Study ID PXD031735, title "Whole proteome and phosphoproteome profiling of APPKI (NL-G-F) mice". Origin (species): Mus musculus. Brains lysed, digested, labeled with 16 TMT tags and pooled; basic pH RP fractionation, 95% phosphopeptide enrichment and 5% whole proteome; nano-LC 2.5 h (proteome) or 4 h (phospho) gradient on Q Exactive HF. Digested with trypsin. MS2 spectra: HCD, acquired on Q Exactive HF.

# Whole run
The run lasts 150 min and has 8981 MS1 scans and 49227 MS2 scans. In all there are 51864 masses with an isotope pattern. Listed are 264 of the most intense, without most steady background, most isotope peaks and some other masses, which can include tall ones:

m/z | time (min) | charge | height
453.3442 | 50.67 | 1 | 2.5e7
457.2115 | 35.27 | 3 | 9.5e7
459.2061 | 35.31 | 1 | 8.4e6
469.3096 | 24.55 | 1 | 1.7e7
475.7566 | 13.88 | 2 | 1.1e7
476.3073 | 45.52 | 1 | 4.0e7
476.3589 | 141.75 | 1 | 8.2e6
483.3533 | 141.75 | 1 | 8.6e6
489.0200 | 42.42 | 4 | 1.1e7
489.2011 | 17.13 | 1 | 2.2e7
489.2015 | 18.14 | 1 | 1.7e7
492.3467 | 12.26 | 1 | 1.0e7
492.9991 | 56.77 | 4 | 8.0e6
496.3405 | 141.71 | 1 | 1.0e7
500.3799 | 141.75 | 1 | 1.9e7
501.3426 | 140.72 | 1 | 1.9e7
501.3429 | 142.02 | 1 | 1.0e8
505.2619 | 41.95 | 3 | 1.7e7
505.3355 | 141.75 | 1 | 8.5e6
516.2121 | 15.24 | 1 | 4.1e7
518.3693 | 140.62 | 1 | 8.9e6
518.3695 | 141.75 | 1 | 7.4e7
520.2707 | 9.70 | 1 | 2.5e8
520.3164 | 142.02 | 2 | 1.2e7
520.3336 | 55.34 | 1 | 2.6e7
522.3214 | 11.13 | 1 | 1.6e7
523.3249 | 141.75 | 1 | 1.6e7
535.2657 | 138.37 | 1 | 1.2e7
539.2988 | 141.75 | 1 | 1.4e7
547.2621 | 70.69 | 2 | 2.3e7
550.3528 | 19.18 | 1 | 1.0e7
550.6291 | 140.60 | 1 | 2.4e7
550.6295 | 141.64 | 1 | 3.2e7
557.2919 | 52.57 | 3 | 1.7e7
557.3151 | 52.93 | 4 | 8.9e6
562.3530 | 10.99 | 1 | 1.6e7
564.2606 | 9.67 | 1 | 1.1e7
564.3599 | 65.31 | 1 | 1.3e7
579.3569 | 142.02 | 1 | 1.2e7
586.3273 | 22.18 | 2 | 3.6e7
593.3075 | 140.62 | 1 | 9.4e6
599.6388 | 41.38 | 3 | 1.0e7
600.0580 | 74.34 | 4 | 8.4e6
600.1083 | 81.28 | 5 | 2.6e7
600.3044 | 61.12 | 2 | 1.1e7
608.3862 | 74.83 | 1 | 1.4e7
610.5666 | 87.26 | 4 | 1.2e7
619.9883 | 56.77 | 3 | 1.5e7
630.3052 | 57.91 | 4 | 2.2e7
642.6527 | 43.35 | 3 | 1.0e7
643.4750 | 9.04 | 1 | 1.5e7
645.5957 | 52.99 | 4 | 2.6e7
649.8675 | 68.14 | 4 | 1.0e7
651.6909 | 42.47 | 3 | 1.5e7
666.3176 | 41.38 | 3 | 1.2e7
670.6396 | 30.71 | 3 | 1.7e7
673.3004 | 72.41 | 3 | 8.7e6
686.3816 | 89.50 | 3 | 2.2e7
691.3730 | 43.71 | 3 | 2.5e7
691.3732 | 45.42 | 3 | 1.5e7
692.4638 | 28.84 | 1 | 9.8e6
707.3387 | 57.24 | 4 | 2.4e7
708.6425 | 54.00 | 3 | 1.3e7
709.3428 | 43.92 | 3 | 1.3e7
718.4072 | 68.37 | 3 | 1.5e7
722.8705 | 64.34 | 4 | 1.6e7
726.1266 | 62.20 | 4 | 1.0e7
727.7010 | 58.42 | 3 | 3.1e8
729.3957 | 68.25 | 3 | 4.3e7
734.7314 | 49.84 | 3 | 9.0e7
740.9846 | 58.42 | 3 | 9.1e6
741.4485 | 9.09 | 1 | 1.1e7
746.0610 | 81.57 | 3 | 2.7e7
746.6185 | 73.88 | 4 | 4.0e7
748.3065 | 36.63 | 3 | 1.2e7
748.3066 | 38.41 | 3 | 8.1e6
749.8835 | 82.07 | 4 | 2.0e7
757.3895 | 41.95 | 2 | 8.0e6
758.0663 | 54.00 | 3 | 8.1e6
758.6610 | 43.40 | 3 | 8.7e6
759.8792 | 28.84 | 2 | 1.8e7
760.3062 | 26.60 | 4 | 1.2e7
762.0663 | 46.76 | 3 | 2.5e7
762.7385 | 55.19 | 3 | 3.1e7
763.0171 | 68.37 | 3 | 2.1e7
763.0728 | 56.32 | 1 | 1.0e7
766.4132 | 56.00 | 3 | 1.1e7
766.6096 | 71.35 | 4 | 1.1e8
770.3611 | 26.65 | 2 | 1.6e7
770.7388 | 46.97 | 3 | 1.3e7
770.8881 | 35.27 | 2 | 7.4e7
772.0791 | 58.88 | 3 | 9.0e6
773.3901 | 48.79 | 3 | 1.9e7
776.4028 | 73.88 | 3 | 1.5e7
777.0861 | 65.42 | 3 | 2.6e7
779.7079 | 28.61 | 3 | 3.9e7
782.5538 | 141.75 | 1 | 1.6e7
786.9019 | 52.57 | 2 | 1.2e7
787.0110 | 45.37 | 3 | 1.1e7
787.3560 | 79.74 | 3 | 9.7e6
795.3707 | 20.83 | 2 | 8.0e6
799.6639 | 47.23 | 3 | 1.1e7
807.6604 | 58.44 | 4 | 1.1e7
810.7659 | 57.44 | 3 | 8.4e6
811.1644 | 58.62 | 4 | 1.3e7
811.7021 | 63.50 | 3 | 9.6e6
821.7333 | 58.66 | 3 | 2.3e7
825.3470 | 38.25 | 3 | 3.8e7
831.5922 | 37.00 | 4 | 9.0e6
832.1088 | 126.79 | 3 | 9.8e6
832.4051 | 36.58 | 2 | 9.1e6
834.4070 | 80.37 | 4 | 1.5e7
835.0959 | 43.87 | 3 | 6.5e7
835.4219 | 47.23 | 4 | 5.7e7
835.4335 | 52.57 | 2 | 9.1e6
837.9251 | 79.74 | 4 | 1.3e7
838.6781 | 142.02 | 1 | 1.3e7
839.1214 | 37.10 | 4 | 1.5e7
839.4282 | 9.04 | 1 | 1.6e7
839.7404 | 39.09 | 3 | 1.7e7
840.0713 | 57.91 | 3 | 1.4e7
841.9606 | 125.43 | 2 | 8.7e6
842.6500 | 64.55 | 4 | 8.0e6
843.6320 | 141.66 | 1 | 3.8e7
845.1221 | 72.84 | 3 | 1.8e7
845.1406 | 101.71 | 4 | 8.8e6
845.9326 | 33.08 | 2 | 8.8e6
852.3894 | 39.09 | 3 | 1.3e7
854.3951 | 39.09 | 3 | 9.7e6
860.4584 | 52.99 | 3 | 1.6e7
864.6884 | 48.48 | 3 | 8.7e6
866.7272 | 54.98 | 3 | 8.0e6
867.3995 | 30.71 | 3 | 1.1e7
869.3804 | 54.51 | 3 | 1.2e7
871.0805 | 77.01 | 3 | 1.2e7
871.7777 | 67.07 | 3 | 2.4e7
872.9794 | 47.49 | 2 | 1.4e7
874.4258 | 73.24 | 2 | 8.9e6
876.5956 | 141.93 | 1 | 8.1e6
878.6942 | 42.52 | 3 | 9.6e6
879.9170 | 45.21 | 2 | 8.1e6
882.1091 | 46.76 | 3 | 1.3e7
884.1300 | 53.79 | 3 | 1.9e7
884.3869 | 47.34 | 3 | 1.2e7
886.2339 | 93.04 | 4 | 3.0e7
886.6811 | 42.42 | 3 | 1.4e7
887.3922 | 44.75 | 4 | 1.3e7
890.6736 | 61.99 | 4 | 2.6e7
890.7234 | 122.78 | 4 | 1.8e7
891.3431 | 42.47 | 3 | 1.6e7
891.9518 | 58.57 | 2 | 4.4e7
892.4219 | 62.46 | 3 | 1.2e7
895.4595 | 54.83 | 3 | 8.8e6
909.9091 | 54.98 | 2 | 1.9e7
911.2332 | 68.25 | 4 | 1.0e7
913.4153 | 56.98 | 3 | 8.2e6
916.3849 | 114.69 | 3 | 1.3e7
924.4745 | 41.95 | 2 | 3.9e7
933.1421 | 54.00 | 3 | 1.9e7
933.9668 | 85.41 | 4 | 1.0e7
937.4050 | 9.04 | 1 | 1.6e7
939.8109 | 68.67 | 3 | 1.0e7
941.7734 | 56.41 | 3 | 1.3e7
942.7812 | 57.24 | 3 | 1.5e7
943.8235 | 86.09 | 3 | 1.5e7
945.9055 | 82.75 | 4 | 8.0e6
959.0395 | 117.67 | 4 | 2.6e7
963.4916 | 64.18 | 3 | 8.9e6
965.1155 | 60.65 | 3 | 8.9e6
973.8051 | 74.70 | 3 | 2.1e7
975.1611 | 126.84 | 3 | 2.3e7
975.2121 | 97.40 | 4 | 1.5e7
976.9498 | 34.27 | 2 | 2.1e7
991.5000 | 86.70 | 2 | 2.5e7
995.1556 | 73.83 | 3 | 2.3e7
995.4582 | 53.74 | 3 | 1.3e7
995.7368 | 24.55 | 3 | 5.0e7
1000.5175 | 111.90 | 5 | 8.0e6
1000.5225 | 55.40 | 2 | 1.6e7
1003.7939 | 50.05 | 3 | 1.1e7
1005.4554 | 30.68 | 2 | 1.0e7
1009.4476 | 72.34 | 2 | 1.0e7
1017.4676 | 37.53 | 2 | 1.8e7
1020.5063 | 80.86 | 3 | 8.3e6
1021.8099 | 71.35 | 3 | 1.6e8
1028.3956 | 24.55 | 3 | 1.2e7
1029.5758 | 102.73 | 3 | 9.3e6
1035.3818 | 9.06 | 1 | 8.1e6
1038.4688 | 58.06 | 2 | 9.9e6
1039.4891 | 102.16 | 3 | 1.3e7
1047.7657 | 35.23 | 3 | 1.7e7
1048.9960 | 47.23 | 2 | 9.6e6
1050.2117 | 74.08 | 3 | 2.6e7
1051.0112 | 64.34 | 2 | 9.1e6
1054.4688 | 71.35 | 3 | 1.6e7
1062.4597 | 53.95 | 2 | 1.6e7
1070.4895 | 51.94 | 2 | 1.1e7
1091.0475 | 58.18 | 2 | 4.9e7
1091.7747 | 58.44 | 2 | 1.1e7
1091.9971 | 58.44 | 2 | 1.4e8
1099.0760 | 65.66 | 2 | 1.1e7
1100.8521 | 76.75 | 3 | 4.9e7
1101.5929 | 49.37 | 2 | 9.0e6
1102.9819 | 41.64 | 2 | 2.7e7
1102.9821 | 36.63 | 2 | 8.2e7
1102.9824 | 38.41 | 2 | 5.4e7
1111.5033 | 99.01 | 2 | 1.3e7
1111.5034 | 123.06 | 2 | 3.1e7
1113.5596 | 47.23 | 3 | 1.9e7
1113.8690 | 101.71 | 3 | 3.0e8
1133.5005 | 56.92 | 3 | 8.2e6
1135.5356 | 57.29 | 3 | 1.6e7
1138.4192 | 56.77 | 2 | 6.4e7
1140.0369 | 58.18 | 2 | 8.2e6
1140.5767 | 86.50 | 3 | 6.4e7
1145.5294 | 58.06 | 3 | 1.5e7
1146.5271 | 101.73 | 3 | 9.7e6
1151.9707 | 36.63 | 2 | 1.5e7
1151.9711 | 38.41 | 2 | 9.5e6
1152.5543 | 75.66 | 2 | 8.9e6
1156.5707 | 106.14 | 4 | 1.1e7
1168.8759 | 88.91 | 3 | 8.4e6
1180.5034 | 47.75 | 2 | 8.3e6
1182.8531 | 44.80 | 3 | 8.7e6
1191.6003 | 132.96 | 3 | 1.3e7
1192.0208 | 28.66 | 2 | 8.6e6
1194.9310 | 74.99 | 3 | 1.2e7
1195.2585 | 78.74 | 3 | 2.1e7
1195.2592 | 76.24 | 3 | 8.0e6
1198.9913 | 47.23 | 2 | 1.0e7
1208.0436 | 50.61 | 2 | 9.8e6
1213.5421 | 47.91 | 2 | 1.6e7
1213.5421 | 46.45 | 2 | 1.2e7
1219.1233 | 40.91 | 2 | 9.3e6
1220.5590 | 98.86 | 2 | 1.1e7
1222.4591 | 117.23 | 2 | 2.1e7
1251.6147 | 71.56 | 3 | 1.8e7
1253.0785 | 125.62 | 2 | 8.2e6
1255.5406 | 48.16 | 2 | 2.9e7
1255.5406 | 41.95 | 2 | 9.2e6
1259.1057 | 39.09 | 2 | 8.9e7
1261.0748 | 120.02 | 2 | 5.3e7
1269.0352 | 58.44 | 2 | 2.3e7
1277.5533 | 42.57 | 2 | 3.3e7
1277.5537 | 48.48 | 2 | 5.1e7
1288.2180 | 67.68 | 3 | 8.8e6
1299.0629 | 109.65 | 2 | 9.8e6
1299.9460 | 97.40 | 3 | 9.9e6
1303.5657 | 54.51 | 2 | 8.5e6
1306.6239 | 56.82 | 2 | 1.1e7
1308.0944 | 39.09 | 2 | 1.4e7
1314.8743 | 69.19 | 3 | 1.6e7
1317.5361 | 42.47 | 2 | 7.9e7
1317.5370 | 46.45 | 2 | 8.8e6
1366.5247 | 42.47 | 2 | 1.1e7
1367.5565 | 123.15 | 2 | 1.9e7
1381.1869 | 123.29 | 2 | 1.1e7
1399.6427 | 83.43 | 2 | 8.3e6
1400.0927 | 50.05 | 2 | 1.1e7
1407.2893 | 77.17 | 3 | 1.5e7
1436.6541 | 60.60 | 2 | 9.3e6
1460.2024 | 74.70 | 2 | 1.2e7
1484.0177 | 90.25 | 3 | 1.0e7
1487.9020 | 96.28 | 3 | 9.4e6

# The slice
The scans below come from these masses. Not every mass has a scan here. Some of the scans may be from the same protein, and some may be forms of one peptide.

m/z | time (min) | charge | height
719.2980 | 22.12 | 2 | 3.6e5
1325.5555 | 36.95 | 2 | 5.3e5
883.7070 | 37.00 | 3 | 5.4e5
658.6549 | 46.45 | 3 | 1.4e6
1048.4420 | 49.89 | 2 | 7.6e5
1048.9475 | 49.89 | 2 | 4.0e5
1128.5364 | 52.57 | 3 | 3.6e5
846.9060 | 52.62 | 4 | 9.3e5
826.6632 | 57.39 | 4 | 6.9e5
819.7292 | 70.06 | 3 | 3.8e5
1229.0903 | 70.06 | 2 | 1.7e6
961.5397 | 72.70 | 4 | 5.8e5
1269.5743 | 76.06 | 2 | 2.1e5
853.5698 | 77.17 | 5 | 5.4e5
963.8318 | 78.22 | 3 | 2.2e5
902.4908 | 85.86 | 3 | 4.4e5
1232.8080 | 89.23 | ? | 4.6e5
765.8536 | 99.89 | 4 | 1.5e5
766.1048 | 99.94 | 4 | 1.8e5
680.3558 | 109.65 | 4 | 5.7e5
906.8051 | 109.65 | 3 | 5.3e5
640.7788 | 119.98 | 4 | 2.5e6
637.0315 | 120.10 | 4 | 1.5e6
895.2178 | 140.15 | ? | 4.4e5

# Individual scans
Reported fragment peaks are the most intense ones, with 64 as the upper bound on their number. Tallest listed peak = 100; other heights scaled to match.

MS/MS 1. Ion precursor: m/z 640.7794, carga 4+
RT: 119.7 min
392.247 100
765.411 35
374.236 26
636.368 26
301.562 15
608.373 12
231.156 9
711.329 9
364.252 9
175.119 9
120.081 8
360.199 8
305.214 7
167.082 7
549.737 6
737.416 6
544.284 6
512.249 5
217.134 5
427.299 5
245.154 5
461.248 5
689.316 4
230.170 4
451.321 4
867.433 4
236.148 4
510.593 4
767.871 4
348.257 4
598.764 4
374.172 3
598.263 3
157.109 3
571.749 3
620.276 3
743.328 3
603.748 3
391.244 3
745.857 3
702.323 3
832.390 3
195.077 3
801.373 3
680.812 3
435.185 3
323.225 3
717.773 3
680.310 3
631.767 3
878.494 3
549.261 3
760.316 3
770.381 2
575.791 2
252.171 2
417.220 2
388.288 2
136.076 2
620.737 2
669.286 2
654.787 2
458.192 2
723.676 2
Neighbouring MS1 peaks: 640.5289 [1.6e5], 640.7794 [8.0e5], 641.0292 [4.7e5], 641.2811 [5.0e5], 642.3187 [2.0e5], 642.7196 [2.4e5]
Ranking: no peptide assigned

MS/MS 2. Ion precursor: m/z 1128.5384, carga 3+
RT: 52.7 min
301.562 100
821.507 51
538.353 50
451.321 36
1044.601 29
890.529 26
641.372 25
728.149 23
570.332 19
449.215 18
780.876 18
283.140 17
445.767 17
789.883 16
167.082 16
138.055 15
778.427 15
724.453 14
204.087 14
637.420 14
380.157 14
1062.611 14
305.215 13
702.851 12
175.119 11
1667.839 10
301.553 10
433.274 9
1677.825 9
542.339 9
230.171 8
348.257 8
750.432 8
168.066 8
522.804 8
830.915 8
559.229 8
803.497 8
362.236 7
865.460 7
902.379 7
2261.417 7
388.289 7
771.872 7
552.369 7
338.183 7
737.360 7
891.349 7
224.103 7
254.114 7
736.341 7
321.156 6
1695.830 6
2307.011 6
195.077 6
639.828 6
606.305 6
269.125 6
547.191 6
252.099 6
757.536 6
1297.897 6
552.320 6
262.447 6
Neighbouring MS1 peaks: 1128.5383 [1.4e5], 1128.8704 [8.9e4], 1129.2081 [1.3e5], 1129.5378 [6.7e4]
Ranking: {"(+304.21)-GAHAHSGPTSAGS(+79.97)SSVPSPGQPGS(+79.97)PSVSK(+304.21)": 0.70, "(+304.21)-GAHAHSGPTSAGSSS(+79.97)VPSPGQPGS(+79.97)PSVSK(+304.21)": 0.10}
The peaks do not settle the modification site.
Source protein: Protein piccolo (Pclo, Q9QYX7), if the peptide is right
Peak identities (best match):
- internal-PGQ, 283.140
- whole tag, 305.215
- b(1), 362.236
- b(2), 433.274
- y(6)-H3PO4²⁺, 445.767
- y(1), 451.321
- y(8)-H3PO4²⁺, 522.804
- y(2), 538.353
- a(3), 542.339
- b(3)-H2O, 552.320
- b(3), 570.332
- y(3), 637.420
- b(11)²⁺, 639.828
- b(4), 641.372
- b(13)-H3PO4²⁺, 702.851
- y(4), 724.453
- a(5), 750.432
- b(5), 778.427
- b(15)-H3PO4²⁺, 789.883
- y(5)-H2O, 803.497
- y(5), 821.507
- b(6), 865.460
- y(6)-H3PO4, 890.529
- y(8)-H3PO4, 1044.601
- b(16)-H3PO4, 1677.825

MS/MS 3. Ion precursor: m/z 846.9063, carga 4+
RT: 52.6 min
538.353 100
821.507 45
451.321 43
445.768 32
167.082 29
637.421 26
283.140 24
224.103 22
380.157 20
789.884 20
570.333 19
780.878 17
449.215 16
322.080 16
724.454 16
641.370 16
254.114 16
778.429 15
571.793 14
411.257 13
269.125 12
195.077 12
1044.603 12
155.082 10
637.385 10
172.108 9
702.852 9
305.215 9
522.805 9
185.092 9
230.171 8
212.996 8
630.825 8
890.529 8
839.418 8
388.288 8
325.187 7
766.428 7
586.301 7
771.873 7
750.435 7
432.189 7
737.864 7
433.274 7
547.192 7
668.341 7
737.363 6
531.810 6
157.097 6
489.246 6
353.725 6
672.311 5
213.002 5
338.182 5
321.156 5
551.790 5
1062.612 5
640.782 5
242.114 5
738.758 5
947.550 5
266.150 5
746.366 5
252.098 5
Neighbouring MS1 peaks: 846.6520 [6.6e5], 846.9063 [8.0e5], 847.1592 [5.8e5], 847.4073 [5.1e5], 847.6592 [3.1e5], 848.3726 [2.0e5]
Ranking: {"(+304.21)-GAHAHS(+79.97)GPTSAGSSSVPSPGQPGS(+79.97)PSVSK(+304.21) as its M+1 isotope": 0.55, "(+304.21)-GAHAHSGPT(+79.97)SAGSSSVPSPGQPGS(+79.97)PSVSK(+304.21) as its M+1 isotope": 0.30, "(+304.21)-GAHAHSGPTS(+79.97)AGSSSVPSPGQPGS(+79.97)PSVSK(+304.21) as its M+1 isotope": 0.05}
The peaks do not settle the modification site.
Source protein: Protein piccolo (Pclo, Q9QYX7)
Peak identities (best match):
- internal-GP, 155.082
- internal-PS-CO, 157.097
- internal-PS-H2O, 167.082
- internal-PS, 185.092
- internal-SPG-H2O, 224.103
- internal-SPG, 242.114
- internal-PGQ, 283.140
- whole tag, 305.215
- internal-S(+79.97)GP, 322.080
- y(4)-H2O²⁺, 353.725
- y(5)²⁺, 411.257
- b(2), 433.274
- y(6)-H3PO4²⁺, 445.768
- y(1), 451.321
- y(8)-H3PO4²⁺, 522.805
- y(2), 538.353
- b(9)-H3PO4²⁺, 551.790
- b(3), 570.333
- y(8)²⁺, 571.793
- b(11)-H3PO4²⁺, 630.825
- y(3), 637.421
- b(4), 641.370
- b(13)-H3PO4²⁺, 702.852
- y(4), 724.454
- b(14)-H3PO4²⁺, 746.366
- a(5), 750.435
- b(5), 778.429
- b(15)-H3PO4²⁺, 789.884
- y(5), 821.507
- b(16)-H3PO4²⁺, 839.418
- y(6)-H3PO4, 890.529
- y(7)-H3PO4, 947.550
- y(8)-H3PO4, 1044.603

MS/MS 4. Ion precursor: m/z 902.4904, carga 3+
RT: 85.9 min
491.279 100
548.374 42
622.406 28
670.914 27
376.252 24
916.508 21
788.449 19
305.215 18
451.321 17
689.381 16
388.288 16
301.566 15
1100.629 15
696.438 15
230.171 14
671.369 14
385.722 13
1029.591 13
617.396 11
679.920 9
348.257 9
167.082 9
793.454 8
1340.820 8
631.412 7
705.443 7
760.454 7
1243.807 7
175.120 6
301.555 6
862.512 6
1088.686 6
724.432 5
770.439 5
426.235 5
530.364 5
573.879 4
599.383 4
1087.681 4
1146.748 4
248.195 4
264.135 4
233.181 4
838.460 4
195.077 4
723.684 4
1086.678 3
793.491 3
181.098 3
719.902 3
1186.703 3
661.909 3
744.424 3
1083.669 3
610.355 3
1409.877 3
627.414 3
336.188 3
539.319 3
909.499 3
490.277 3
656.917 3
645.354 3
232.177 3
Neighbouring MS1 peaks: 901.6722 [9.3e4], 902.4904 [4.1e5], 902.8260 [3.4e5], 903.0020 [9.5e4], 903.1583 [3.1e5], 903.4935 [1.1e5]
Ranking: {"(+304.21)-ADPTVQLAPS(+79.97)PPK(+304.21)S(+79.97)PK(+304.21)": 0.99}
Source protein: Protein piccolo (Pclo, Q9QYX7)
Peak identities:
- whole tag, 305.215
- a(1), 348.257
- b(1), 376.252
- internal-PTVQ, 426.235
- y(1), 451.321
- b(2), 491.279
- y(2)-H2O, 530.364
- internal-PTVQL, 539.319
- y(2), 548.374
- y(5)-H3PO4²⁺, 573.879
- internal-PTVQLA, 610.355
- y(3)-H3PO4, 617.396
- y(6)-H3PO4²⁺, 622.406
- internal-PPK(+304.21), 627.414
- b(4)-H2O, 671.369
- b(4), 689.381
- a(5), 760.454
- b(5)-H2O, 770.439
- b(5), 788.449
- b(6), 916.508
- b(7), 1029.591
- b(8), 1100.629
- y(5)-H3PO4, 1146.748
- y(6)-H3PO4, 1243.807

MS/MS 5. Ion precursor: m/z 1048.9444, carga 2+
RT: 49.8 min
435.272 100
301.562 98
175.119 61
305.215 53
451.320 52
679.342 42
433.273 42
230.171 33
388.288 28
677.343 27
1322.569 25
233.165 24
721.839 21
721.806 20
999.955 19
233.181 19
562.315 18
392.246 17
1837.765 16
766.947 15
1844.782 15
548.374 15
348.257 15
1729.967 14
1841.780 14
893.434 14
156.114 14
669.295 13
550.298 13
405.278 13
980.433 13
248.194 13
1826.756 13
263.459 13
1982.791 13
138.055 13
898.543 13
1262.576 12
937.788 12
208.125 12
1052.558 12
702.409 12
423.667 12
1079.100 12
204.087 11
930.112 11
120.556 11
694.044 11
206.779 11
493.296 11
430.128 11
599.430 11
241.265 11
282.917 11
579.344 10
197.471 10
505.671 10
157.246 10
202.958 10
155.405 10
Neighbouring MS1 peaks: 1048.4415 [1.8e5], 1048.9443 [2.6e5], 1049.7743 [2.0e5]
Ranking: {"(+304.21)-QEDS(+79.97)QGSGEDEDFIR as its M+1 isotope": 0.55, "(+304.21)-QEDSQGS(+79.97)GEDEDFIR as its M+1 isotope": 0.40}
The peaks do not settle the modification site.
Source protein: Protein piccolo (Pclo, Q9QYX7)
Peak identities (best match):
- y(1), 175.119
- whole tag, 305.215
- a(1), 405.278
- b(1), 433.273
- y(3), 435.272
- y(4), 550.298
- b(2), 562.315
- b(3), 677.343
- y(5), 679.342
- y(8), 980.433

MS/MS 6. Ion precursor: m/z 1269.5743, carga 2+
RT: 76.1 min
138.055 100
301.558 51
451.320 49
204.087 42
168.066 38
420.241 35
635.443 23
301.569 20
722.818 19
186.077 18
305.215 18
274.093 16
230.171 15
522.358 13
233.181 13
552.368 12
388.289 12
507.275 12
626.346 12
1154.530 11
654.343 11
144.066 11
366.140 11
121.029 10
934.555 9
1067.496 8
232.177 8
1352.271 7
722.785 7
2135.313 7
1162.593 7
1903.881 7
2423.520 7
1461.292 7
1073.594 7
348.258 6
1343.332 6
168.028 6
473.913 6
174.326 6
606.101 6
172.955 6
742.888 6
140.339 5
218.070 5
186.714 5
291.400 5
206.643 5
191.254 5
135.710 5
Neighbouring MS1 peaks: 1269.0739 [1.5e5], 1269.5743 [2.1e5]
Ranking: {"(+304.21)-DSFSQESS(+79.97)PSS(+79.97)PSDLAK(+304.21) as its M+1 isotope": 0.20, "(+304.21)-DSFS(+79.97)QESSPSS(+79.97)PSDLAK(+304.21) as its M+1 isotope": 0.20, "(+304.21)-DSFSQES(+79.97)SPSS(+79.97)PSDLAK(+304.21) as its M+1 isotope": 0.15, "(+304.21)-DSFS(+79.97)QESSPS(+79.97)SPSDLAK(+304.21) as its M+1 isotope": 0.10}
The peaks do not settle the modification site.
Source protein: Protein piccolo (Pclo, Q9QYX7), if the peptide is right
Peak identities (best match):
- whole tag, 305.215
- b(1), 420.241
- y(1), 451.320
- b(2), 507.275
- y(2), 522.358
- a(3), 626.346
- y(3), 635.443
- b(3), 654.343
- y(6), 934.555
- b(7)-H2O, 1067.496
- b(8)-H3PO4, 1154.530

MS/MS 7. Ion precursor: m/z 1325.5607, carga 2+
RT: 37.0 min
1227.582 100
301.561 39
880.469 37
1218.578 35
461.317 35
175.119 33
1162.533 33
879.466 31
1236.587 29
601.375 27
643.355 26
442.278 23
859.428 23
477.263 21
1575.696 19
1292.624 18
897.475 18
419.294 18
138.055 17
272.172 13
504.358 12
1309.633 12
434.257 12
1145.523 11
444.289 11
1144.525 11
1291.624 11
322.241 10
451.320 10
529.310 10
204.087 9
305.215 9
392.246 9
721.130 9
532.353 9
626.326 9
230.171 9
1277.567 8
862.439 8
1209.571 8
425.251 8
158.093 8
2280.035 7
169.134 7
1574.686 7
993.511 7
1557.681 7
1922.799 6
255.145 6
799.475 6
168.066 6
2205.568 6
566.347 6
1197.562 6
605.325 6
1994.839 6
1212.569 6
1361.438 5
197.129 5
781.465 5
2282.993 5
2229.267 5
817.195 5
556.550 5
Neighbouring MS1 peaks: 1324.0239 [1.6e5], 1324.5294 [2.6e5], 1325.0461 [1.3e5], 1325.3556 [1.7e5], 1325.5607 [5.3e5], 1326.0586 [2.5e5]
Ranking: {"(+304.21)-RAS(+79.97)YDS(+79.97)VEDSSESENSPVAR as its M+1 isotope": 0.85, "(+304.21)-RAS(+79.97)YDSVEDS(+79.97)SESENSPVAR as its M+1 isotope": 0.05}
The peaks do not settle the modification site.
Source protein: Protein piccolo (Pclo, Q9QYX7)
Peak identities (best match):
- y(1)-NH3, 158.093
- y(1), 175.119
- whole tag, 305.215
- y(4)-NH3, 425.251
- y(4), 442.278
- b(1), 461.317
- a(2), 504.358
- y(5), 529.310
- b(2), 532.353
- b(3)-H3PO4, 601.375
- y(6)-NH3, 626.326
- y(6), 643.355
- y(8), 859.428
- b(5)-H3PO4, 879.466
- b(5)-H3PO4 M+1, 880.469
- y(11)-H2O, 1144.525
- b(7)-H3PO4, 1145.523
- y(11), 1162.533
- y(12), 1277.567
- y(15)-H3PO4, 1574.686
- y(15)-H3PO4 M+1, 1575.696

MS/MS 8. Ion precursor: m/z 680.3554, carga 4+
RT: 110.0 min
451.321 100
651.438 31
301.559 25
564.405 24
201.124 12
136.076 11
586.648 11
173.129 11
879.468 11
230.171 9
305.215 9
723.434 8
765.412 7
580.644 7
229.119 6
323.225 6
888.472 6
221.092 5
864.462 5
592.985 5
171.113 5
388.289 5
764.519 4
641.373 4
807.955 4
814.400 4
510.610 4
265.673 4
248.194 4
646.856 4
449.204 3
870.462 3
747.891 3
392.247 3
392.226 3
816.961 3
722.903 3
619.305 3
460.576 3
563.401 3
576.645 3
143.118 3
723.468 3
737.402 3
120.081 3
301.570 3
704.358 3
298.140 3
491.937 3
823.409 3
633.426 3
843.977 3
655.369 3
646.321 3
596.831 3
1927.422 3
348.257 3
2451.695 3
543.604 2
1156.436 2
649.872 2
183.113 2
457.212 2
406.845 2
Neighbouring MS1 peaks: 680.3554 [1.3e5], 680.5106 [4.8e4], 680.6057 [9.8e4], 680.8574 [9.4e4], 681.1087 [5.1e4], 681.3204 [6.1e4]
Ranking: {"(+304.21)-SRPSS(+79.97)RPS(+79.97)SVYGLDLSIK(+304.21) as its M+1 isotope": 0.15, "(+304.21)-SRPSS(+79.97)RPSS(+79.97)VYGLDLSIK(+304.21) as its M+1 isotope": 0.15, "(+304.21)-SRPSSRPS(+79.97)S(+79.97)VYGLDLSIK(+304.21) as its M+1 isotope": 0.15, "(+304.21)-SRPS(+79.97)S(+79.97)RPSSVYGLDLSIK(+304.21) as its M+1 isotope": 0.10}
The peaks do not settle the modification site.
Source protein: Protein piccolo (Pclo, Q9QYX7), if the peptide is right
Peak identities (best match):
- immonium Y, 136.076
- internal-GL-CO, 143.118
- internal-GL, 171.113
- internal-LS-CO, 173.129
- internal-LS-H2O, 183.113
- internal-LS, 201.124
- internal-YG, 221.092
- internal-LD, 229.119
- b(2)-H2O²⁺, 265.673
- whole tag, 305.215
- b(1), 392.247
- internal-YGLD, 449.204
- y(1), 451.321
- y(2), 564.405
- y(3)-H2O, 633.426
- y(3), 651.438
- b(10)-H3PO4²⁺, 704.358
- y(4), 764.519
- b(12)-H3PO4²⁺, 814.400

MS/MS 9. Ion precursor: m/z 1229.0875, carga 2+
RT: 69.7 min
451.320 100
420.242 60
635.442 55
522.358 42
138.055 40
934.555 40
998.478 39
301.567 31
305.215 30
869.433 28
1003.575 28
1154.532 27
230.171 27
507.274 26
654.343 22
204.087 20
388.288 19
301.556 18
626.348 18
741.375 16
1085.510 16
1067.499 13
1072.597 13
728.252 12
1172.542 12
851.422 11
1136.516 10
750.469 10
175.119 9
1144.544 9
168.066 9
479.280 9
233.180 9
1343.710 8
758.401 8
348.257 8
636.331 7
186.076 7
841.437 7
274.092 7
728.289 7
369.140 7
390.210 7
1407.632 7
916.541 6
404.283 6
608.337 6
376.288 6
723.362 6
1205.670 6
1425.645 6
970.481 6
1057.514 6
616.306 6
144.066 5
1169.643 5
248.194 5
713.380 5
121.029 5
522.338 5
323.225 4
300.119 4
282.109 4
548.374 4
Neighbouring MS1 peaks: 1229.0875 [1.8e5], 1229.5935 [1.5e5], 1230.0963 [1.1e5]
Ranking: {"(+304.21)-DSFSQESSPSS(+79.97)PSDLAK(+304.21)": 0.90}
Source protein: Protein piccolo (Pclo, Q9QYX7)
Peak identities:
- internal-PSD-H2O, 282.109
- internal-PSD, 300.119
- whole tag, 305.215
- b(1), 420.242
- y(1), 451.320
- a(2), 479.280
- b(2), 507.274
- y(2), 522.358
- a(3), 626.348
- y(3), 635.442
- b(3)-H2O, 636.331
- b(3), 654.343
- a(4), 713.380
- b(4)-H2O, 723.362
- b(4), 741.375
- y(4), 750.469
- a(5), 841.437
- b(5)-H2O, 851.422
- b(5), 869.433
- y(6)-H2O, 916.541
- y(6), 934.555
- y(16)-H3PO4²⁺, 970.481
- b(6), 998.478
- y(7)-H3PO4, 1003.575
- a(7), 1057.514
- b(7)-H2O, 1067.499
- b(7), 1085.510
- a(8), 1144.544
- b(8)-H2O, 1154.532
- b(8), 1172.542
- b(11)-H3PO4, 1425.645

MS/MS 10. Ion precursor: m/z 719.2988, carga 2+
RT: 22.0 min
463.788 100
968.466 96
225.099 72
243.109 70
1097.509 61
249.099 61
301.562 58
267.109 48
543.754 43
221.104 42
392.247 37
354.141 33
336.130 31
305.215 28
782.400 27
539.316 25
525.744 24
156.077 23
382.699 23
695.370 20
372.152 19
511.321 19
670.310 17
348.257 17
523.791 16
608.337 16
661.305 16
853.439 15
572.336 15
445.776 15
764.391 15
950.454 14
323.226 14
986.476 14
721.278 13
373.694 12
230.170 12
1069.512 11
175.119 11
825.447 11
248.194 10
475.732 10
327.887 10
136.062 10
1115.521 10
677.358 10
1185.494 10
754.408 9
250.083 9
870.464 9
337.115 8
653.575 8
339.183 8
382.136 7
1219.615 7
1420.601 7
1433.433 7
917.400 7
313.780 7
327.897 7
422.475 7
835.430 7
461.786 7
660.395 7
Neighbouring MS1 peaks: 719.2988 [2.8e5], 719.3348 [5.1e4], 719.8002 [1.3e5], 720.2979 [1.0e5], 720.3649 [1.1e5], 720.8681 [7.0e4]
Ranking: {"(+304.21)-SFS(+79.97)SSADEHS": 0.70, "(+304.21)-SFSS(+79.97)SADEHS": 0.15, "(+304.21)-SFSSS(+79.97)ADEHS": 0.10}
The peaks do not settle the modification site.
Source protein: Small glutamine-rich tetratricopeptide repeat-containing protein beta (Sgtb, Q8VD33)
Peak identities (best match):
- y(2)-H2O, 225.099
- y(2), 243.109
- whole tag, 305.215
- y(3)-H2O, 354.141
- y(3), 372.152
- internal-DEH, 382.136
- b(1), 392.247
- a(2), 511.321
- b(2), 539.316
- b(3)-H3PO4, 608.337
- p-H3PO4²⁺, 670.310
- b(4)-H3PO4, 695.370
- b(5)-H3PO4, 782.400
- b(6)-H3PO4, 853.439
- b(7)-H3PO4, 968.466
- b(8)-H3PO4, 1097.509

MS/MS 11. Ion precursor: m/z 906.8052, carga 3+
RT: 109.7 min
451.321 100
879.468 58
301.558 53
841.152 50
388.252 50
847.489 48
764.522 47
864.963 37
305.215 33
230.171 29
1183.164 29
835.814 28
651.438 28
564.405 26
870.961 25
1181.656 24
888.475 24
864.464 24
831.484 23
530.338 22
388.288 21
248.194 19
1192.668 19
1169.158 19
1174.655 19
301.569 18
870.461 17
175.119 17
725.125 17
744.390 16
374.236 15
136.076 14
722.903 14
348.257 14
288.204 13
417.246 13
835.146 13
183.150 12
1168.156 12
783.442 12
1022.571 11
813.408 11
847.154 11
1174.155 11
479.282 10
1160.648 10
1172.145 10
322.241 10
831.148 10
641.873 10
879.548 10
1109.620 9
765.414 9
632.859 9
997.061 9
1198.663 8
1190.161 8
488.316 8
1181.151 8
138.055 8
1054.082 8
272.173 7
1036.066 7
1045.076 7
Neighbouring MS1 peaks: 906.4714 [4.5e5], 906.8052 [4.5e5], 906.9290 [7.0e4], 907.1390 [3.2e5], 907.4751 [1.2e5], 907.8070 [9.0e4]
Ranking: {"(+304.21)-S(+79.97)RPSSRPS(+79.97)SVYGLDLSIK(+304.21) as its M+1 isotope": 0.30, "(+304.21)-S(+79.97)RPSSRPSS(+79.97)VYGLDLSIK(+304.21) as its M+1 isotope": 0.30, "(+304.21)-S(+79.97)RPSSRPSSVY(+79.97)GLDLSIK(+304.21) as its M+1 isotope": 0.20}
The peaks do not settle the modification site.
Source protein: Protein piccolo (Pclo, Q9QYX7), if the peptide is right
Peak identities (best match):
- immonium Y, 136.076
- whole tag, 305.215
- y(1), 451.321
- b(6)-H3PO4²⁺, 479.282
- b(2)-H3PO4, 530.338
- y(2), 564.405
- y(3), 651.438
- y(4), 764.522
- y(5), 879.548

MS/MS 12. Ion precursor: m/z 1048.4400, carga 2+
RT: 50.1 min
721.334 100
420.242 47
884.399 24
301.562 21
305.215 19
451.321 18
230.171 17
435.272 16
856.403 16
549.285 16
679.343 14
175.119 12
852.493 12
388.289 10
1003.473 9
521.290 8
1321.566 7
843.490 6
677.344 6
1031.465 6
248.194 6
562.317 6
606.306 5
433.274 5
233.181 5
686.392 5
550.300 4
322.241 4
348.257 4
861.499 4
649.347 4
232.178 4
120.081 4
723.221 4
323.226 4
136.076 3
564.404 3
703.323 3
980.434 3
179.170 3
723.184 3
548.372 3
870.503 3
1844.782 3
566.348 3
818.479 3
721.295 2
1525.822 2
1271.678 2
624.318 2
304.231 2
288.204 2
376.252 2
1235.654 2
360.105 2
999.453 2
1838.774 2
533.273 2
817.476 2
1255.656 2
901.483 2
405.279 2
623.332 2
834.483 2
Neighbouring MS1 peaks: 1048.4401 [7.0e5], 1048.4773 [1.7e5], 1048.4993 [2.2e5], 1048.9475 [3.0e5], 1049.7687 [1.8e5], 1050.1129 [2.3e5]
Ranking: {"(+304.21)-QEDS(+79.97)QGSGEDEDFIR": 0.55, "(+304.21)-QEDSQGS(+79.97)GEDEDFIR": 0.40}
The peaks do not settle the modification site.
Source protein: Protein piccolo (Pclo, Q9QYX7)
Peak identities (best match):
- immonium F, 120.081
- y(1), 175.119
- y(2), 288.204
- whole tag, 305.215
- a(1), 405.279
- b(1), 433.274
- y(3), 435.272
- y(4)-NH3, 533.273
- y(4), 550.300
- b(2), 562.317
- a(3), 649.347
- b(3), 677.344
- y(5), 679.343
- y(8), 980.434
- p-H3PO4²⁺, 999.453
- y(12)-H3PO4, 1321.566

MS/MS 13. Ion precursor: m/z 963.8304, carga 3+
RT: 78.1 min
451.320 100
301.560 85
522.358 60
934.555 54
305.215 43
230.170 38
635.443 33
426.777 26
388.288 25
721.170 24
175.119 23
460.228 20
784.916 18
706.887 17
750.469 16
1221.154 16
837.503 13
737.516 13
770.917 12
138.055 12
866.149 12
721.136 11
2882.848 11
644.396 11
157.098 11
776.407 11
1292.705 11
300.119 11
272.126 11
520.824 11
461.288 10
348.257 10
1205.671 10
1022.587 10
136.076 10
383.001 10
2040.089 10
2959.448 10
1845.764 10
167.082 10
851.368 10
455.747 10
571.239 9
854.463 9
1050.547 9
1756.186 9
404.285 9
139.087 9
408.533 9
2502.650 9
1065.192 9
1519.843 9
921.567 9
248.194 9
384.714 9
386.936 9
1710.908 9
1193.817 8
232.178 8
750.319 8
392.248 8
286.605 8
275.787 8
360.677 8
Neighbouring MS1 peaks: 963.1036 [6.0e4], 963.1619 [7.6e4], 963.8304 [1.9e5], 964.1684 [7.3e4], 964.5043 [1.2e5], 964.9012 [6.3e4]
Against scan 9, this peptide measures about 432.31 Da heavier. Recurring here: scan 9's y(1), y(2), y(3), y(4) and y(6).
Ranking: {"(+304.21)-K(+304.21)DS(+79.97)FSQESSPSSPSDLAK(+304.21)": 0.95}
Source protein: Protein piccolo (Pclo, Q9QYX7)
Peak identities:
- internal-SSP, 272.126
- internal-PSD, 300.119
- whole tag, 305.215
- b(2)²⁺, 426.777
- y(1), 451.320
- b(3)-H3PO4²⁺, 461.288
- y(2), 522.358
- internal-PSSPSD, 571.239
- y(3), 635.443
- b(7)-H3PO4²⁺, 706.887
- b(1), 737.516
- y(4), 750.469
- y(5), 837.503
- b(3)-H3PO4, 921.567
- y(6), 934.555
- y(9), 1205.671
- y(10), 1292.705

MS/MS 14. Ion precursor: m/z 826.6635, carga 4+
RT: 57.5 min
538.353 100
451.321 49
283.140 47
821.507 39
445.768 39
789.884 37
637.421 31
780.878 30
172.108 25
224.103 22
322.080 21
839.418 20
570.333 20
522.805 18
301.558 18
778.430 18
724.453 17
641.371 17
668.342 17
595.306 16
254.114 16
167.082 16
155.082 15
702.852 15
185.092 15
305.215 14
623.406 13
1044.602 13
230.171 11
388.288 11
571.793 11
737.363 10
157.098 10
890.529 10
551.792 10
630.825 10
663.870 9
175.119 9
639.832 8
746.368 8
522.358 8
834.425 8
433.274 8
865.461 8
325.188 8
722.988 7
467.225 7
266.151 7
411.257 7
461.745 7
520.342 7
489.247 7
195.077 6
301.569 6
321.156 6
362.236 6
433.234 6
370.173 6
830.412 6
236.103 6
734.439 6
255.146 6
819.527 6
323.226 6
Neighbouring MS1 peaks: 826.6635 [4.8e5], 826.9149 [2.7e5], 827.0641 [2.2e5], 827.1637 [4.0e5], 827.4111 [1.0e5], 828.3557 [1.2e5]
Ranking: {"(+304.21)-GAHAHSGPTSAGSSSVPSPGQPGS(+79.97)PSVSK(+304.21)": 0.40, "(+304.21)-GAHAHSGPT(+79.97)SAGSSSVPSPGQPGSPSVSK(+304.21)": 0.40, "(+304.21)-GAHAHSGPTS(+79.97)AGSSSVPSPGQPGSPSVSK(+304.21)": 0.10, "(+304.21)-GAHAHSGPTSAGS(+79.97)SSVPSPGQPGSPSVSK(+304.21)": 0.05}
The peaks do not settle the modification site.
Source protein: Protein piccolo (Pclo, Q9QYX7)
Peak identities (best match):
- internal-GP, 155.082
- internal-PS-CO, 157.098
- internal-PS-H2O, 167.082
- internal-PS, 185.092
- internal-PGQ, 283.140
- whole tag, 305.215
- internal-PGS(+79.97), 322.080
- b(1), 362.236
- internal-SPGQ, 370.173
- y(5)²⁺, 411.257
- b(6)²⁺, 433.234
- b(2), 433.274
- y(6)-H3PO4²⁺, 445.768
- y(1), 451.321
- b(7)²⁺, 461.745
- internal-PSPGQ, 467.225
- y(2)-H2O, 520.342
- y(8)-H3PO4²⁺, 522.805
- y(2), 538.353
- b(9)-H2O²⁺, 551.792
- b(3), 570.333
- y(8)²⁺, 571.793
- b(10)-H2O²⁺, 595.306
- b(11)-H2O²⁺, 630.825
- y(3), 637.421
- b(11)²⁺, 639.832
- b(4), 641.371
- y(11)-H3PO4²⁺, 663.870
- b(12)²⁺, 668.342
- b(13)-H2O²⁺, 702.852
- y(4), 724.453
- b(14)-H2O²⁺, 746.368
- b(5), 778.430
- b(15)-H2O²⁺, 789.884
- y(5), 821.507
- b(16)-H2O²⁺, 839.418
- b(6), 865.461
- y(6)-H3PO4, 890.529
- y(8)-H3PO4, 1044.602

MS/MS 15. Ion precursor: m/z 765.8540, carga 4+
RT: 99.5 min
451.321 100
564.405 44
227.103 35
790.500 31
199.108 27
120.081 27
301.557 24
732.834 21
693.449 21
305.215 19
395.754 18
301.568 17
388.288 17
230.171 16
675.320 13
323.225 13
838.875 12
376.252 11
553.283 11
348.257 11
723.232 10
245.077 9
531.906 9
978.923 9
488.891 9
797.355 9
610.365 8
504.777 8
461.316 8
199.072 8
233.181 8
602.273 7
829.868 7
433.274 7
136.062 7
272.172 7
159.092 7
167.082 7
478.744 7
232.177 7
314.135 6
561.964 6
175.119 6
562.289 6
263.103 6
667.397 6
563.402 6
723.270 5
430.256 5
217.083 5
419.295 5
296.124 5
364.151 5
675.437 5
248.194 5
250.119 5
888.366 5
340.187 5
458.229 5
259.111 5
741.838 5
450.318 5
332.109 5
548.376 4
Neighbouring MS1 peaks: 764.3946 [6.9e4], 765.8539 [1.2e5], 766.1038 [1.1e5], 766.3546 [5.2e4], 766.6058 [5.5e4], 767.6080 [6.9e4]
Ranking: {"(+304.21)-RHS(+79.97)WHDEDDETFDESPELK(+304.21)": 0.98}
Source protein: Protein piccolo (Pclo, Q9QYX7)
Peak identities:
- immonium F, 120.081
- immonium W, 159.092
- internal-ES-H2O, 199.072
- internal-PE-CO, 199.108
- internal-ES, 217.083
- internal-PE, 227.103
- internal-DE, 245.077
- internal-FD, 263.103
- internal-ESP-H2O, 296.124
- whole tag, 305.215
- internal-ESP, 314.135
- internal-DES, 332.109
- internal-PEL, 340.187
- internal-TFD, 364.151
- y(4)²⁺, 395.754
- y(1), 451.321
- b(1), 461.316
- b(6)-H3PO4²⁺, 553.283
- y(2), 564.405
- b(6)²⁺, 602.273
- b(3)-H3PO4, 667.397
- b(8)-H3PO4²⁺, 675.320
- y(3)-H2O, 675.437
- y(3), 693.449
- b(9)-H3PO4²⁺, 732.834
- y(4), 790.500
- b(10)-H3PO4²⁺, 797.355
- b(13)-H3PO4²⁺, 978.923

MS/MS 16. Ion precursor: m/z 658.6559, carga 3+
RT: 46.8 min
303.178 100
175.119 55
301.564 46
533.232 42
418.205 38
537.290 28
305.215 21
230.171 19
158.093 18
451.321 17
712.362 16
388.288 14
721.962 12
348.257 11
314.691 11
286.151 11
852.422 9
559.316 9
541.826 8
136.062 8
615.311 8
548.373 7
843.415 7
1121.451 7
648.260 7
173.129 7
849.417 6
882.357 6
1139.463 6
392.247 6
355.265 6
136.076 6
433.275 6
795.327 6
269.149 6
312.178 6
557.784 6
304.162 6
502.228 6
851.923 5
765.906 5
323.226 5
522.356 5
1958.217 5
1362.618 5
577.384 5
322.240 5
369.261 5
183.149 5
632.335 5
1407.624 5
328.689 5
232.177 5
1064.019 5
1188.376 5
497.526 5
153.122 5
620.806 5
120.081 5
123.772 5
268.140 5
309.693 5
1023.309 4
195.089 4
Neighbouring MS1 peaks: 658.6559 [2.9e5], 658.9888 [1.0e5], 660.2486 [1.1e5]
Ranking: {"(+304.21)-K(+304.21)SST(+79.97)SFDDDAGR": 0.40, "(+304.21)-K(+304.21)SS(+79.97)TSFDDDAGR": 0.35, "(+304.21)-K(+304.21)S(+79.97)STSFDDDAGR": 0.15}
The peaks do not settle the modification site.
Source protein: Protein piccolo (Pclo, Q9QYX7)
Peak identities (best match):
- immonium F, 120.081
- y(1)-NH3, 158.093
- y(1), 175.119
- y(3)-NH3, 286.151
- y(3), 303.178
- whole tag, 305.215
- b(1)²⁺, 369.261
- y(4), 418.205
- y(5), 533.232
- y(6), 648.260
- b(7)-H2O²⁺, 712.362
- y(7), 795.327
- y(8), 882.357
- y(11)-H3PO4, 1139.463

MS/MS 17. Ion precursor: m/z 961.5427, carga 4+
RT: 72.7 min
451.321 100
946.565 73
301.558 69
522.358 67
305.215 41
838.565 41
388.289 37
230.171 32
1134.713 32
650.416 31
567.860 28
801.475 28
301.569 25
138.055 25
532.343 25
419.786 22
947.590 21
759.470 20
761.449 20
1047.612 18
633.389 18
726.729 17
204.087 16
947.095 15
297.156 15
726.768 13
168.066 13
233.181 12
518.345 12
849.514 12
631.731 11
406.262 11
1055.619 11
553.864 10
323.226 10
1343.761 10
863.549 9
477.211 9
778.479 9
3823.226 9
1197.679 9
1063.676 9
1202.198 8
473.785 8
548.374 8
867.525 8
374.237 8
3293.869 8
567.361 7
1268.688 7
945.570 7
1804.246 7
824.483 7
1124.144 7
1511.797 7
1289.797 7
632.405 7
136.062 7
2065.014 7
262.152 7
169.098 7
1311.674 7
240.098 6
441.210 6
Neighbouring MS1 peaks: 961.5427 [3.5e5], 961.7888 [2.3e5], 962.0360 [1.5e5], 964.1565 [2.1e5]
Ranking: {"(+304.21)-TK(+304.21)PQAPGTAK(+304.21)PSQQS(+79.97)PAQTPAQQAK(+304.21)": 0.80, "(+304.21)-TK(+304.21)PQAPGTAK(+304.21)PS(+79.97)QQSPAQTPAQQAK(+304.21)": 0.20}
The peaks do not settle the modification site.
Source protein: Protein piccolo (Pclo, Q9QYX7)
Peak identities (best match):
- internal-AP, 169.098
- internal-PQA, 297.156
- whole tag, 305.215
- b(1), 406.262
- b(2)²⁺, 419.786
- internal-PSQQ, 441.210
- y(1), 451.321
- y(6)²⁺, 473.785
- y(2), 522.358
- b(4)²⁺, 532.343
- b(5)²⁺, 567.860
- b(10)³⁺, 631.731
- y(3)-H2O, 632.405
- y(3)-NH3, 633.389
- y(3), 650.416
- internal-PGTAK(+304.21), 759.470
- y(4)-NH3, 761.449
- y(4), 778.479
- b(2), 838.565
- y(5), 849.514
- y(6), 946.565
- b(10)²⁺, 947.095
- b(10)²⁺ M+1, 947.590
- y(7), 1047.612
- b(4), 1063.676
- b(5), 1134.713
- y(10), 1343.761

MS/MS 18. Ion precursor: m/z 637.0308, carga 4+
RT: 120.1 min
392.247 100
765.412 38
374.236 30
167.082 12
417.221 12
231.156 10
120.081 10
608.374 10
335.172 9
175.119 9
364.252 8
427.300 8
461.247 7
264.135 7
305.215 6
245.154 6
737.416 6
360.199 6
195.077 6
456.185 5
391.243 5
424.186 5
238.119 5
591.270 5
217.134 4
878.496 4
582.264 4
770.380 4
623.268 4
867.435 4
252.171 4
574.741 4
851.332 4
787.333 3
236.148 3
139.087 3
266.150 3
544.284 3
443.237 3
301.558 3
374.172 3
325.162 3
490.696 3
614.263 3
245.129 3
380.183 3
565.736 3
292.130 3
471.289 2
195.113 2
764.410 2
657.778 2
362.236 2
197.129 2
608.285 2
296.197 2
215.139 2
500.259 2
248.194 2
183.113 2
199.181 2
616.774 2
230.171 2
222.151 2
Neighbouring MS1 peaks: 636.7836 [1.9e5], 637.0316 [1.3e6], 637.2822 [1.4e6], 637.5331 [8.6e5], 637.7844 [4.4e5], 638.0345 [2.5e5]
Ranking: {"(+304.21)-SPDSSQSSMAQEEEEEEQGR as its M+1 isotope": 0.35}
Source protein: DNA damage-inducible transcript 3 protein (Ddit3, P35639), if the peptide is right
Peak identities:
- y(1), 175.119
- y(4)²⁺, 245.129
- whole tag, 305.215
- y(3), 360.199
- a(1), 364.252
- y(6)²⁺, 374.172
- b(1), 392.247
- b(2)-H2O, 471.289

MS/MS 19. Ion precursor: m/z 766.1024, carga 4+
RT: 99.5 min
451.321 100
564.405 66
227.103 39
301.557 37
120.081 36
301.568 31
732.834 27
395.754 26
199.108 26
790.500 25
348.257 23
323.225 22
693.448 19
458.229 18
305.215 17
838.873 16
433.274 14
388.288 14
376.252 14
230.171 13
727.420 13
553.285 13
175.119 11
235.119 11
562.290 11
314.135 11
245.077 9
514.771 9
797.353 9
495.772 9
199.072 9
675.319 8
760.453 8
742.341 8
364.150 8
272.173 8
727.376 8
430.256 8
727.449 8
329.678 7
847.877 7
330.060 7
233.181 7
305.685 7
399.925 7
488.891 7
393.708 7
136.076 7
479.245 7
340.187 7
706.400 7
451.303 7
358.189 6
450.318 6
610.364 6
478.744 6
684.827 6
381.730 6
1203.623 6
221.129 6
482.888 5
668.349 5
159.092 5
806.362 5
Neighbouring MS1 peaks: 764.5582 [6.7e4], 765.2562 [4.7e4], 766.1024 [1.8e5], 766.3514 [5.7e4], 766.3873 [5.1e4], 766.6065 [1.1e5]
Ranking: {"(+304.21)-RHS(+79.97)WHDEDDETFDESPELK(+304.21) as its M+1 isotope": 0.90}
Source protein: Protein piccolo (Pclo, Q9QYX7)
Peak identities:
- immonium F, 120.081
- immonium W, 159.092
- whole tag, 305.215
- internal-ESP, 314.135
- internal-PEL, 340.187
- internal-TFD, 364.150
- y(4)²⁺, 395.754
- y(1), 451.321
- b(5)-H3PO4²⁺, 495.772
- b(6)-H3PO4²⁺, 553.285
- y(2), 564.405
- b(8)-H3PO4²⁺, 675.319
- y(3), 693.448
- b(9)-H3PO4²⁺, 732.834
- y(4), 790.500
- b(10)-H3PO4²⁺, 797.353
- b(11)-H3PO4²⁺, 847.877

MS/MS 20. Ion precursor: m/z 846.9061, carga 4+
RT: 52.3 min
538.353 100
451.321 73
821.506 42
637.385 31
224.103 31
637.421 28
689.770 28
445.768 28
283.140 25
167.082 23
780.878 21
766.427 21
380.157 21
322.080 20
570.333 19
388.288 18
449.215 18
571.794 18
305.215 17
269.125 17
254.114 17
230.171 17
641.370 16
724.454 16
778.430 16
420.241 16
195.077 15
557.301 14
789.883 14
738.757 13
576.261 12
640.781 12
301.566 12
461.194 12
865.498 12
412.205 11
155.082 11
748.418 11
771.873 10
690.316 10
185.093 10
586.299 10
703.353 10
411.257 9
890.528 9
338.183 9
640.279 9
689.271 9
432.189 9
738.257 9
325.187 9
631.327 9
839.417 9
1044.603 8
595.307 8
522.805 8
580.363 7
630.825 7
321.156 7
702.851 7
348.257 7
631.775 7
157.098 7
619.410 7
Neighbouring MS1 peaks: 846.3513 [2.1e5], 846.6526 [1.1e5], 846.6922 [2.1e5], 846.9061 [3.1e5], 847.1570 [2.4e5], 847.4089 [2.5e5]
Ranking: {"(+304.21)-GAHAHS(+79.97)GPTSAGSSSVPSPGQPGS(+79.97)PSVSK(+304.21) as its M+1 isotope": 0.40, "(+304.21)-GAHAHSGPTS(+79.97)AGSSSVPSPGQPGS(+79.97)PSVSK(+304.21) as its M+1 isotope": 0.35, "(+304.21)-GAHAHSGPT(+79.97)SAGSSSVPSPGQPGS(+79.97)PSVSK(+304.21) as its M+1 isotope": 0.25}
The peaks do not settle the modification site.
Source protein: Protein piccolo (Pclo, Q9QYX7)
Peak identities (best match):
- internal-GP, 155.082
- internal-PS-CO, 157.098
- internal-PS-H2O, 167.082
- internal-PS, 185.093
- internal-PGQ, 283.140
- whole tag, 305.215
- internal-S(+79.97)GP, 322.080
- y(5)²⁺, 411.257
- y(6)-H3PO4²⁺, 445.768
- y(1), 451.321
- y(8)-H3PO4²⁺, 522.805
- y(2), 538.353
- b(3), 570.333
- y(8)²⁺, 571.794
- b(10)-H3PO4²⁺, 595.307
- y(3)-H2O, 619.410
- b(11)-H3PO4²⁺, 630.825
- b(11)-H3PO4²⁺ M+1, 631.327
- y(3), 637.421
- b(4), 641.370
- b(13)-H3PO4²⁺, 702.851
- b(13)-H3PO4²⁺ M+1, 703.353
- y(4), 724.454
- b(5), 778.430
- b(15)-H3PO4²⁺, 789.883
- y(5), 821.506
- b(16)-H3PO4²⁺, 839.417
- y(6)-H3PO4, 890.528
- y(8)-H3PO4, 1044.603

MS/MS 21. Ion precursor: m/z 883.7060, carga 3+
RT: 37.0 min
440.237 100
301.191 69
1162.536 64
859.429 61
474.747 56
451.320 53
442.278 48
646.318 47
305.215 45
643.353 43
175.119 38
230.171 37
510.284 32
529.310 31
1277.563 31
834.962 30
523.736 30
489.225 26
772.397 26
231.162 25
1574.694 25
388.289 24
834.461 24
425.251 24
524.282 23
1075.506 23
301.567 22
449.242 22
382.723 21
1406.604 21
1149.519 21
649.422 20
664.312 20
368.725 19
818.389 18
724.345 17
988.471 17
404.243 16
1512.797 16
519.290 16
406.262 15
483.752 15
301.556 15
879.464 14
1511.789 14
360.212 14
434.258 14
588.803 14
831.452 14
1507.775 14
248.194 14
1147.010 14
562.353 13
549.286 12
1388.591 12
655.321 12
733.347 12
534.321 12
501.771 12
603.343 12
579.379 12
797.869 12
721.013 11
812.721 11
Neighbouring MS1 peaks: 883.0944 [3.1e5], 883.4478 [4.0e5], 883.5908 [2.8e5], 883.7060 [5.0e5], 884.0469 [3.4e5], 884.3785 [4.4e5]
Ranking: {"(+304.21)-RAS(+79.97)YDS(+79.97)VEDSSESENSPVAR": 0.99}
Source protein: Protein piccolo (Pclo, Q9QYX7)
Peak identities:
- y(1), 175.119
- b(1)²⁺, 231.162
- b(3)-H3PO4²⁺, 301.191
- whole tag, 305.215
- b(4)-H3PO4²⁺, 382.723
- y(4)-NH3, 425.251
- b(5)-H3PO4²⁺, 440.237
- y(4), 442.278
- b(5)²⁺, 489.225
- b(6)-H3PO4²⁺, 523.736
- y(5), 529.310
- y(6), 643.353
- y(7), 772.397
- y(8), 859.429
- b(5)-H3PO4, 879.464
- y(9), 988.471
- y(10), 1075.506
- y(11), 1162.536
- y(12), 1277.563
- y(13)-H2O, 1388.591
- y(13), 1406.604
- y(15)-H3PO4, 1574.694

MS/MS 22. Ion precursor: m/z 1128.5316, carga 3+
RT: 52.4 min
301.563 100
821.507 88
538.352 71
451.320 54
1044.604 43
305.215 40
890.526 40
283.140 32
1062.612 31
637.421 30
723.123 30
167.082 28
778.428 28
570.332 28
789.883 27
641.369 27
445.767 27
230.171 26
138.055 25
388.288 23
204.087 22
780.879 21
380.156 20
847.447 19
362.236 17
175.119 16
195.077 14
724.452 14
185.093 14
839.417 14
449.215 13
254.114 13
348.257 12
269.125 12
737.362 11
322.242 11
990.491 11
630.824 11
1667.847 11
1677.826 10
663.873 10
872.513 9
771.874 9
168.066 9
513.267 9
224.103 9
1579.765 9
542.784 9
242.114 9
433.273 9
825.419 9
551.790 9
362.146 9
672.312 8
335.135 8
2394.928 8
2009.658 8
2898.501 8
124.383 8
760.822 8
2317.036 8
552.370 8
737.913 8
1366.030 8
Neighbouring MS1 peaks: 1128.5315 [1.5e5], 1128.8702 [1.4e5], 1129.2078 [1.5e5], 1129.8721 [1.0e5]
Ranking: {"(+304.21)-GAHAHS(+79.97)GPTSAGSSSVPSPGQPGS(+79.97)PSVSK(+304.21)": 0.65, "(+304.21)-GAHAHSGPT(+79.97)SAGSSSVPSPGQPGS(+79.97)PSVSK(+304.21)": 0.20}
The peaks do not settle the modification site.
Source protein: Protein piccolo (Pclo, Q9QYX7)
Peak identities (best match):
- internal-PS-H2O, 167.082
- internal-PS, 185.093
- internal-SPG-H2O, 224.103
- internal-SPG, 242.114
- internal-PGQ, 283.140
- whole tag, 305.215
- b(1), 362.236
- b(2), 433.273
- y(6)-H3PO4²⁺, 445.767
- y(1), 451.320
- y(2), 538.352
- b(9)-H3PO4²⁺, 551.790
- b(3), 570.332
- b(11)-H3PO4²⁺, 630.824
- y(3), 637.421
- b(4), 641.369
- y(11)-H3PO4²⁺, 663.873
- y(4), 724.452
- b(5), 778.428
- b(15)-H3PO4²⁺, 789.883
- y(5), 821.507
- b(16)-H3PO4²⁺, 839.417
- b(6)-H3PO4, 847.447
- y(6)-H3PO4, 890.526
- y(8)-H3PO4, 1044.604
- b(16)-H3PO4, 1677.826

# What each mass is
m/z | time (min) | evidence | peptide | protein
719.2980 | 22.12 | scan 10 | (+304.21)-SFS(+79.97)SSADEHS (site uncertain) | Sgtb
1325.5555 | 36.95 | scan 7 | (+304.21)-RAS(+79.97)YDS(+79.97)VEDSSESENSPVAR as its M+1 isotope (site uncertain) | Pclo
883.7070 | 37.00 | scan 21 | (+304.21)-RAS(+79.97)YDS(+79.97)VEDSSESENSPVAR | Pclo
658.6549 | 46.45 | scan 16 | (+304.21)-K(+304.21)SST(+79.97)SFDDDAGR (site uncertain) | Pclo
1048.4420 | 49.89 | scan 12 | (+304.21)-QEDS(+79.97)QGSGEDEDFIR (site uncertain) | Pclo
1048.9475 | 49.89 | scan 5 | (+304.21)-QEDS(+79.97)QGSGEDEDFIR as its M+1 isotope (site uncertain) | Pclo
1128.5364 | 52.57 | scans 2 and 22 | (+304.21)-GAHAHSGPTSAGS(+79.97)SSVPSPGQPGS(+79.97)PSVSK(+304.21) (uncertain) | Pclo, if the peptide is right
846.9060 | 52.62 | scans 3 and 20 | (+304.21)-GAHAHS(+79.97)GPTSAGSSSVPSPGQPGS(+79.97)PSVSK(+304.21) as its M+1 isotope (site uncertain) | Pclo
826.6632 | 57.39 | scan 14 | (+304.21)-GAHAHSGPTSAGSSSVPSPGQPGS(+79.97)PSVSK(+304.21) (site uncertain) | Pclo
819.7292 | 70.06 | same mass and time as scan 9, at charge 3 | (+304.21)-DSFSQESSPSS(+79.97)PSDLAK(+304.21) | Pclo
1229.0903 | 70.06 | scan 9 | (+304.21)-DSFSQESSPSS(+79.97)PSDLAK(+304.21) | Pclo
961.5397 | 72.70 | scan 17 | (+304.21)-TK(+304.21)PQAPGTAK(+304.21)PSQQS(+79.97)PAQTPAQQAK(+304.21) (site uncertain) | Pclo
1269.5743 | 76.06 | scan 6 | (+304.21)-DSFSQESS(+79.97)PSS(+79.97)PSDLAK(+304.21) as its M+1 isotope (only a guess) | Pclo, if the peptide is right
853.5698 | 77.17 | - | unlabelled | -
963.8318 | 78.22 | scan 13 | (+304.21)-K(+304.21)DS(+79.97)FSQESSPSSPSDLAK(+304.21) | Pclo
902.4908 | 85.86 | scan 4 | (+304.21)-ADPTVQLAPS(+79.97)PPK(+304.21)S(+79.97)PK(+304.21) | Pclo
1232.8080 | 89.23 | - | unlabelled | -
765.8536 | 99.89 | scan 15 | (+304.21)-RHS(+79.97)WHDEDDETFDESPELK(+304.21) | Pclo
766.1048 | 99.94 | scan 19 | (+304.21)-RHS(+79.97)WHDEDDETFDESPELK(+304.21) as its M+1 isotope | Pclo
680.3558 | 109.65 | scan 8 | (+304.21)-SRPSS(+79.97)RPS(+79.97)SVYGLDLSIK(+304.21) as its M+1 isotope (only a guess) | Pclo, if the peptide is right
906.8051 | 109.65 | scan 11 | (+304.21)-S(+79.97)RPSSRPS(+79.97)SVYGLDLSIK(+304.21) as its M+1 isotope (only a guess) | Pclo, if the peptide is right
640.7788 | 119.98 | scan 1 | unlabelled | -
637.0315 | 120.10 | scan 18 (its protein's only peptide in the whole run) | (+304.21)-SPDSSQSSMAQEEEEEEQGR as its M+1 isotope (only a guess) | Ddit3, if the peptide is right (rests on one peptide)
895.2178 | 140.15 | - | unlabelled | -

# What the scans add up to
- Scans 3, 4, 5, 7, 9, 12, 13, 14, 15, 16, 17, 19, 20, 21 and 22: 9 peptides of Protein piccolo (Pclo, Q9QYX7). These scans cover residues 244-268, 1330-1347, 1442-1461, 1478-1492, 1549-1579, 3536-3551 and 4575-4603 of its 5068 residues. Scans 2, 6, 8 and 11 may belong here too.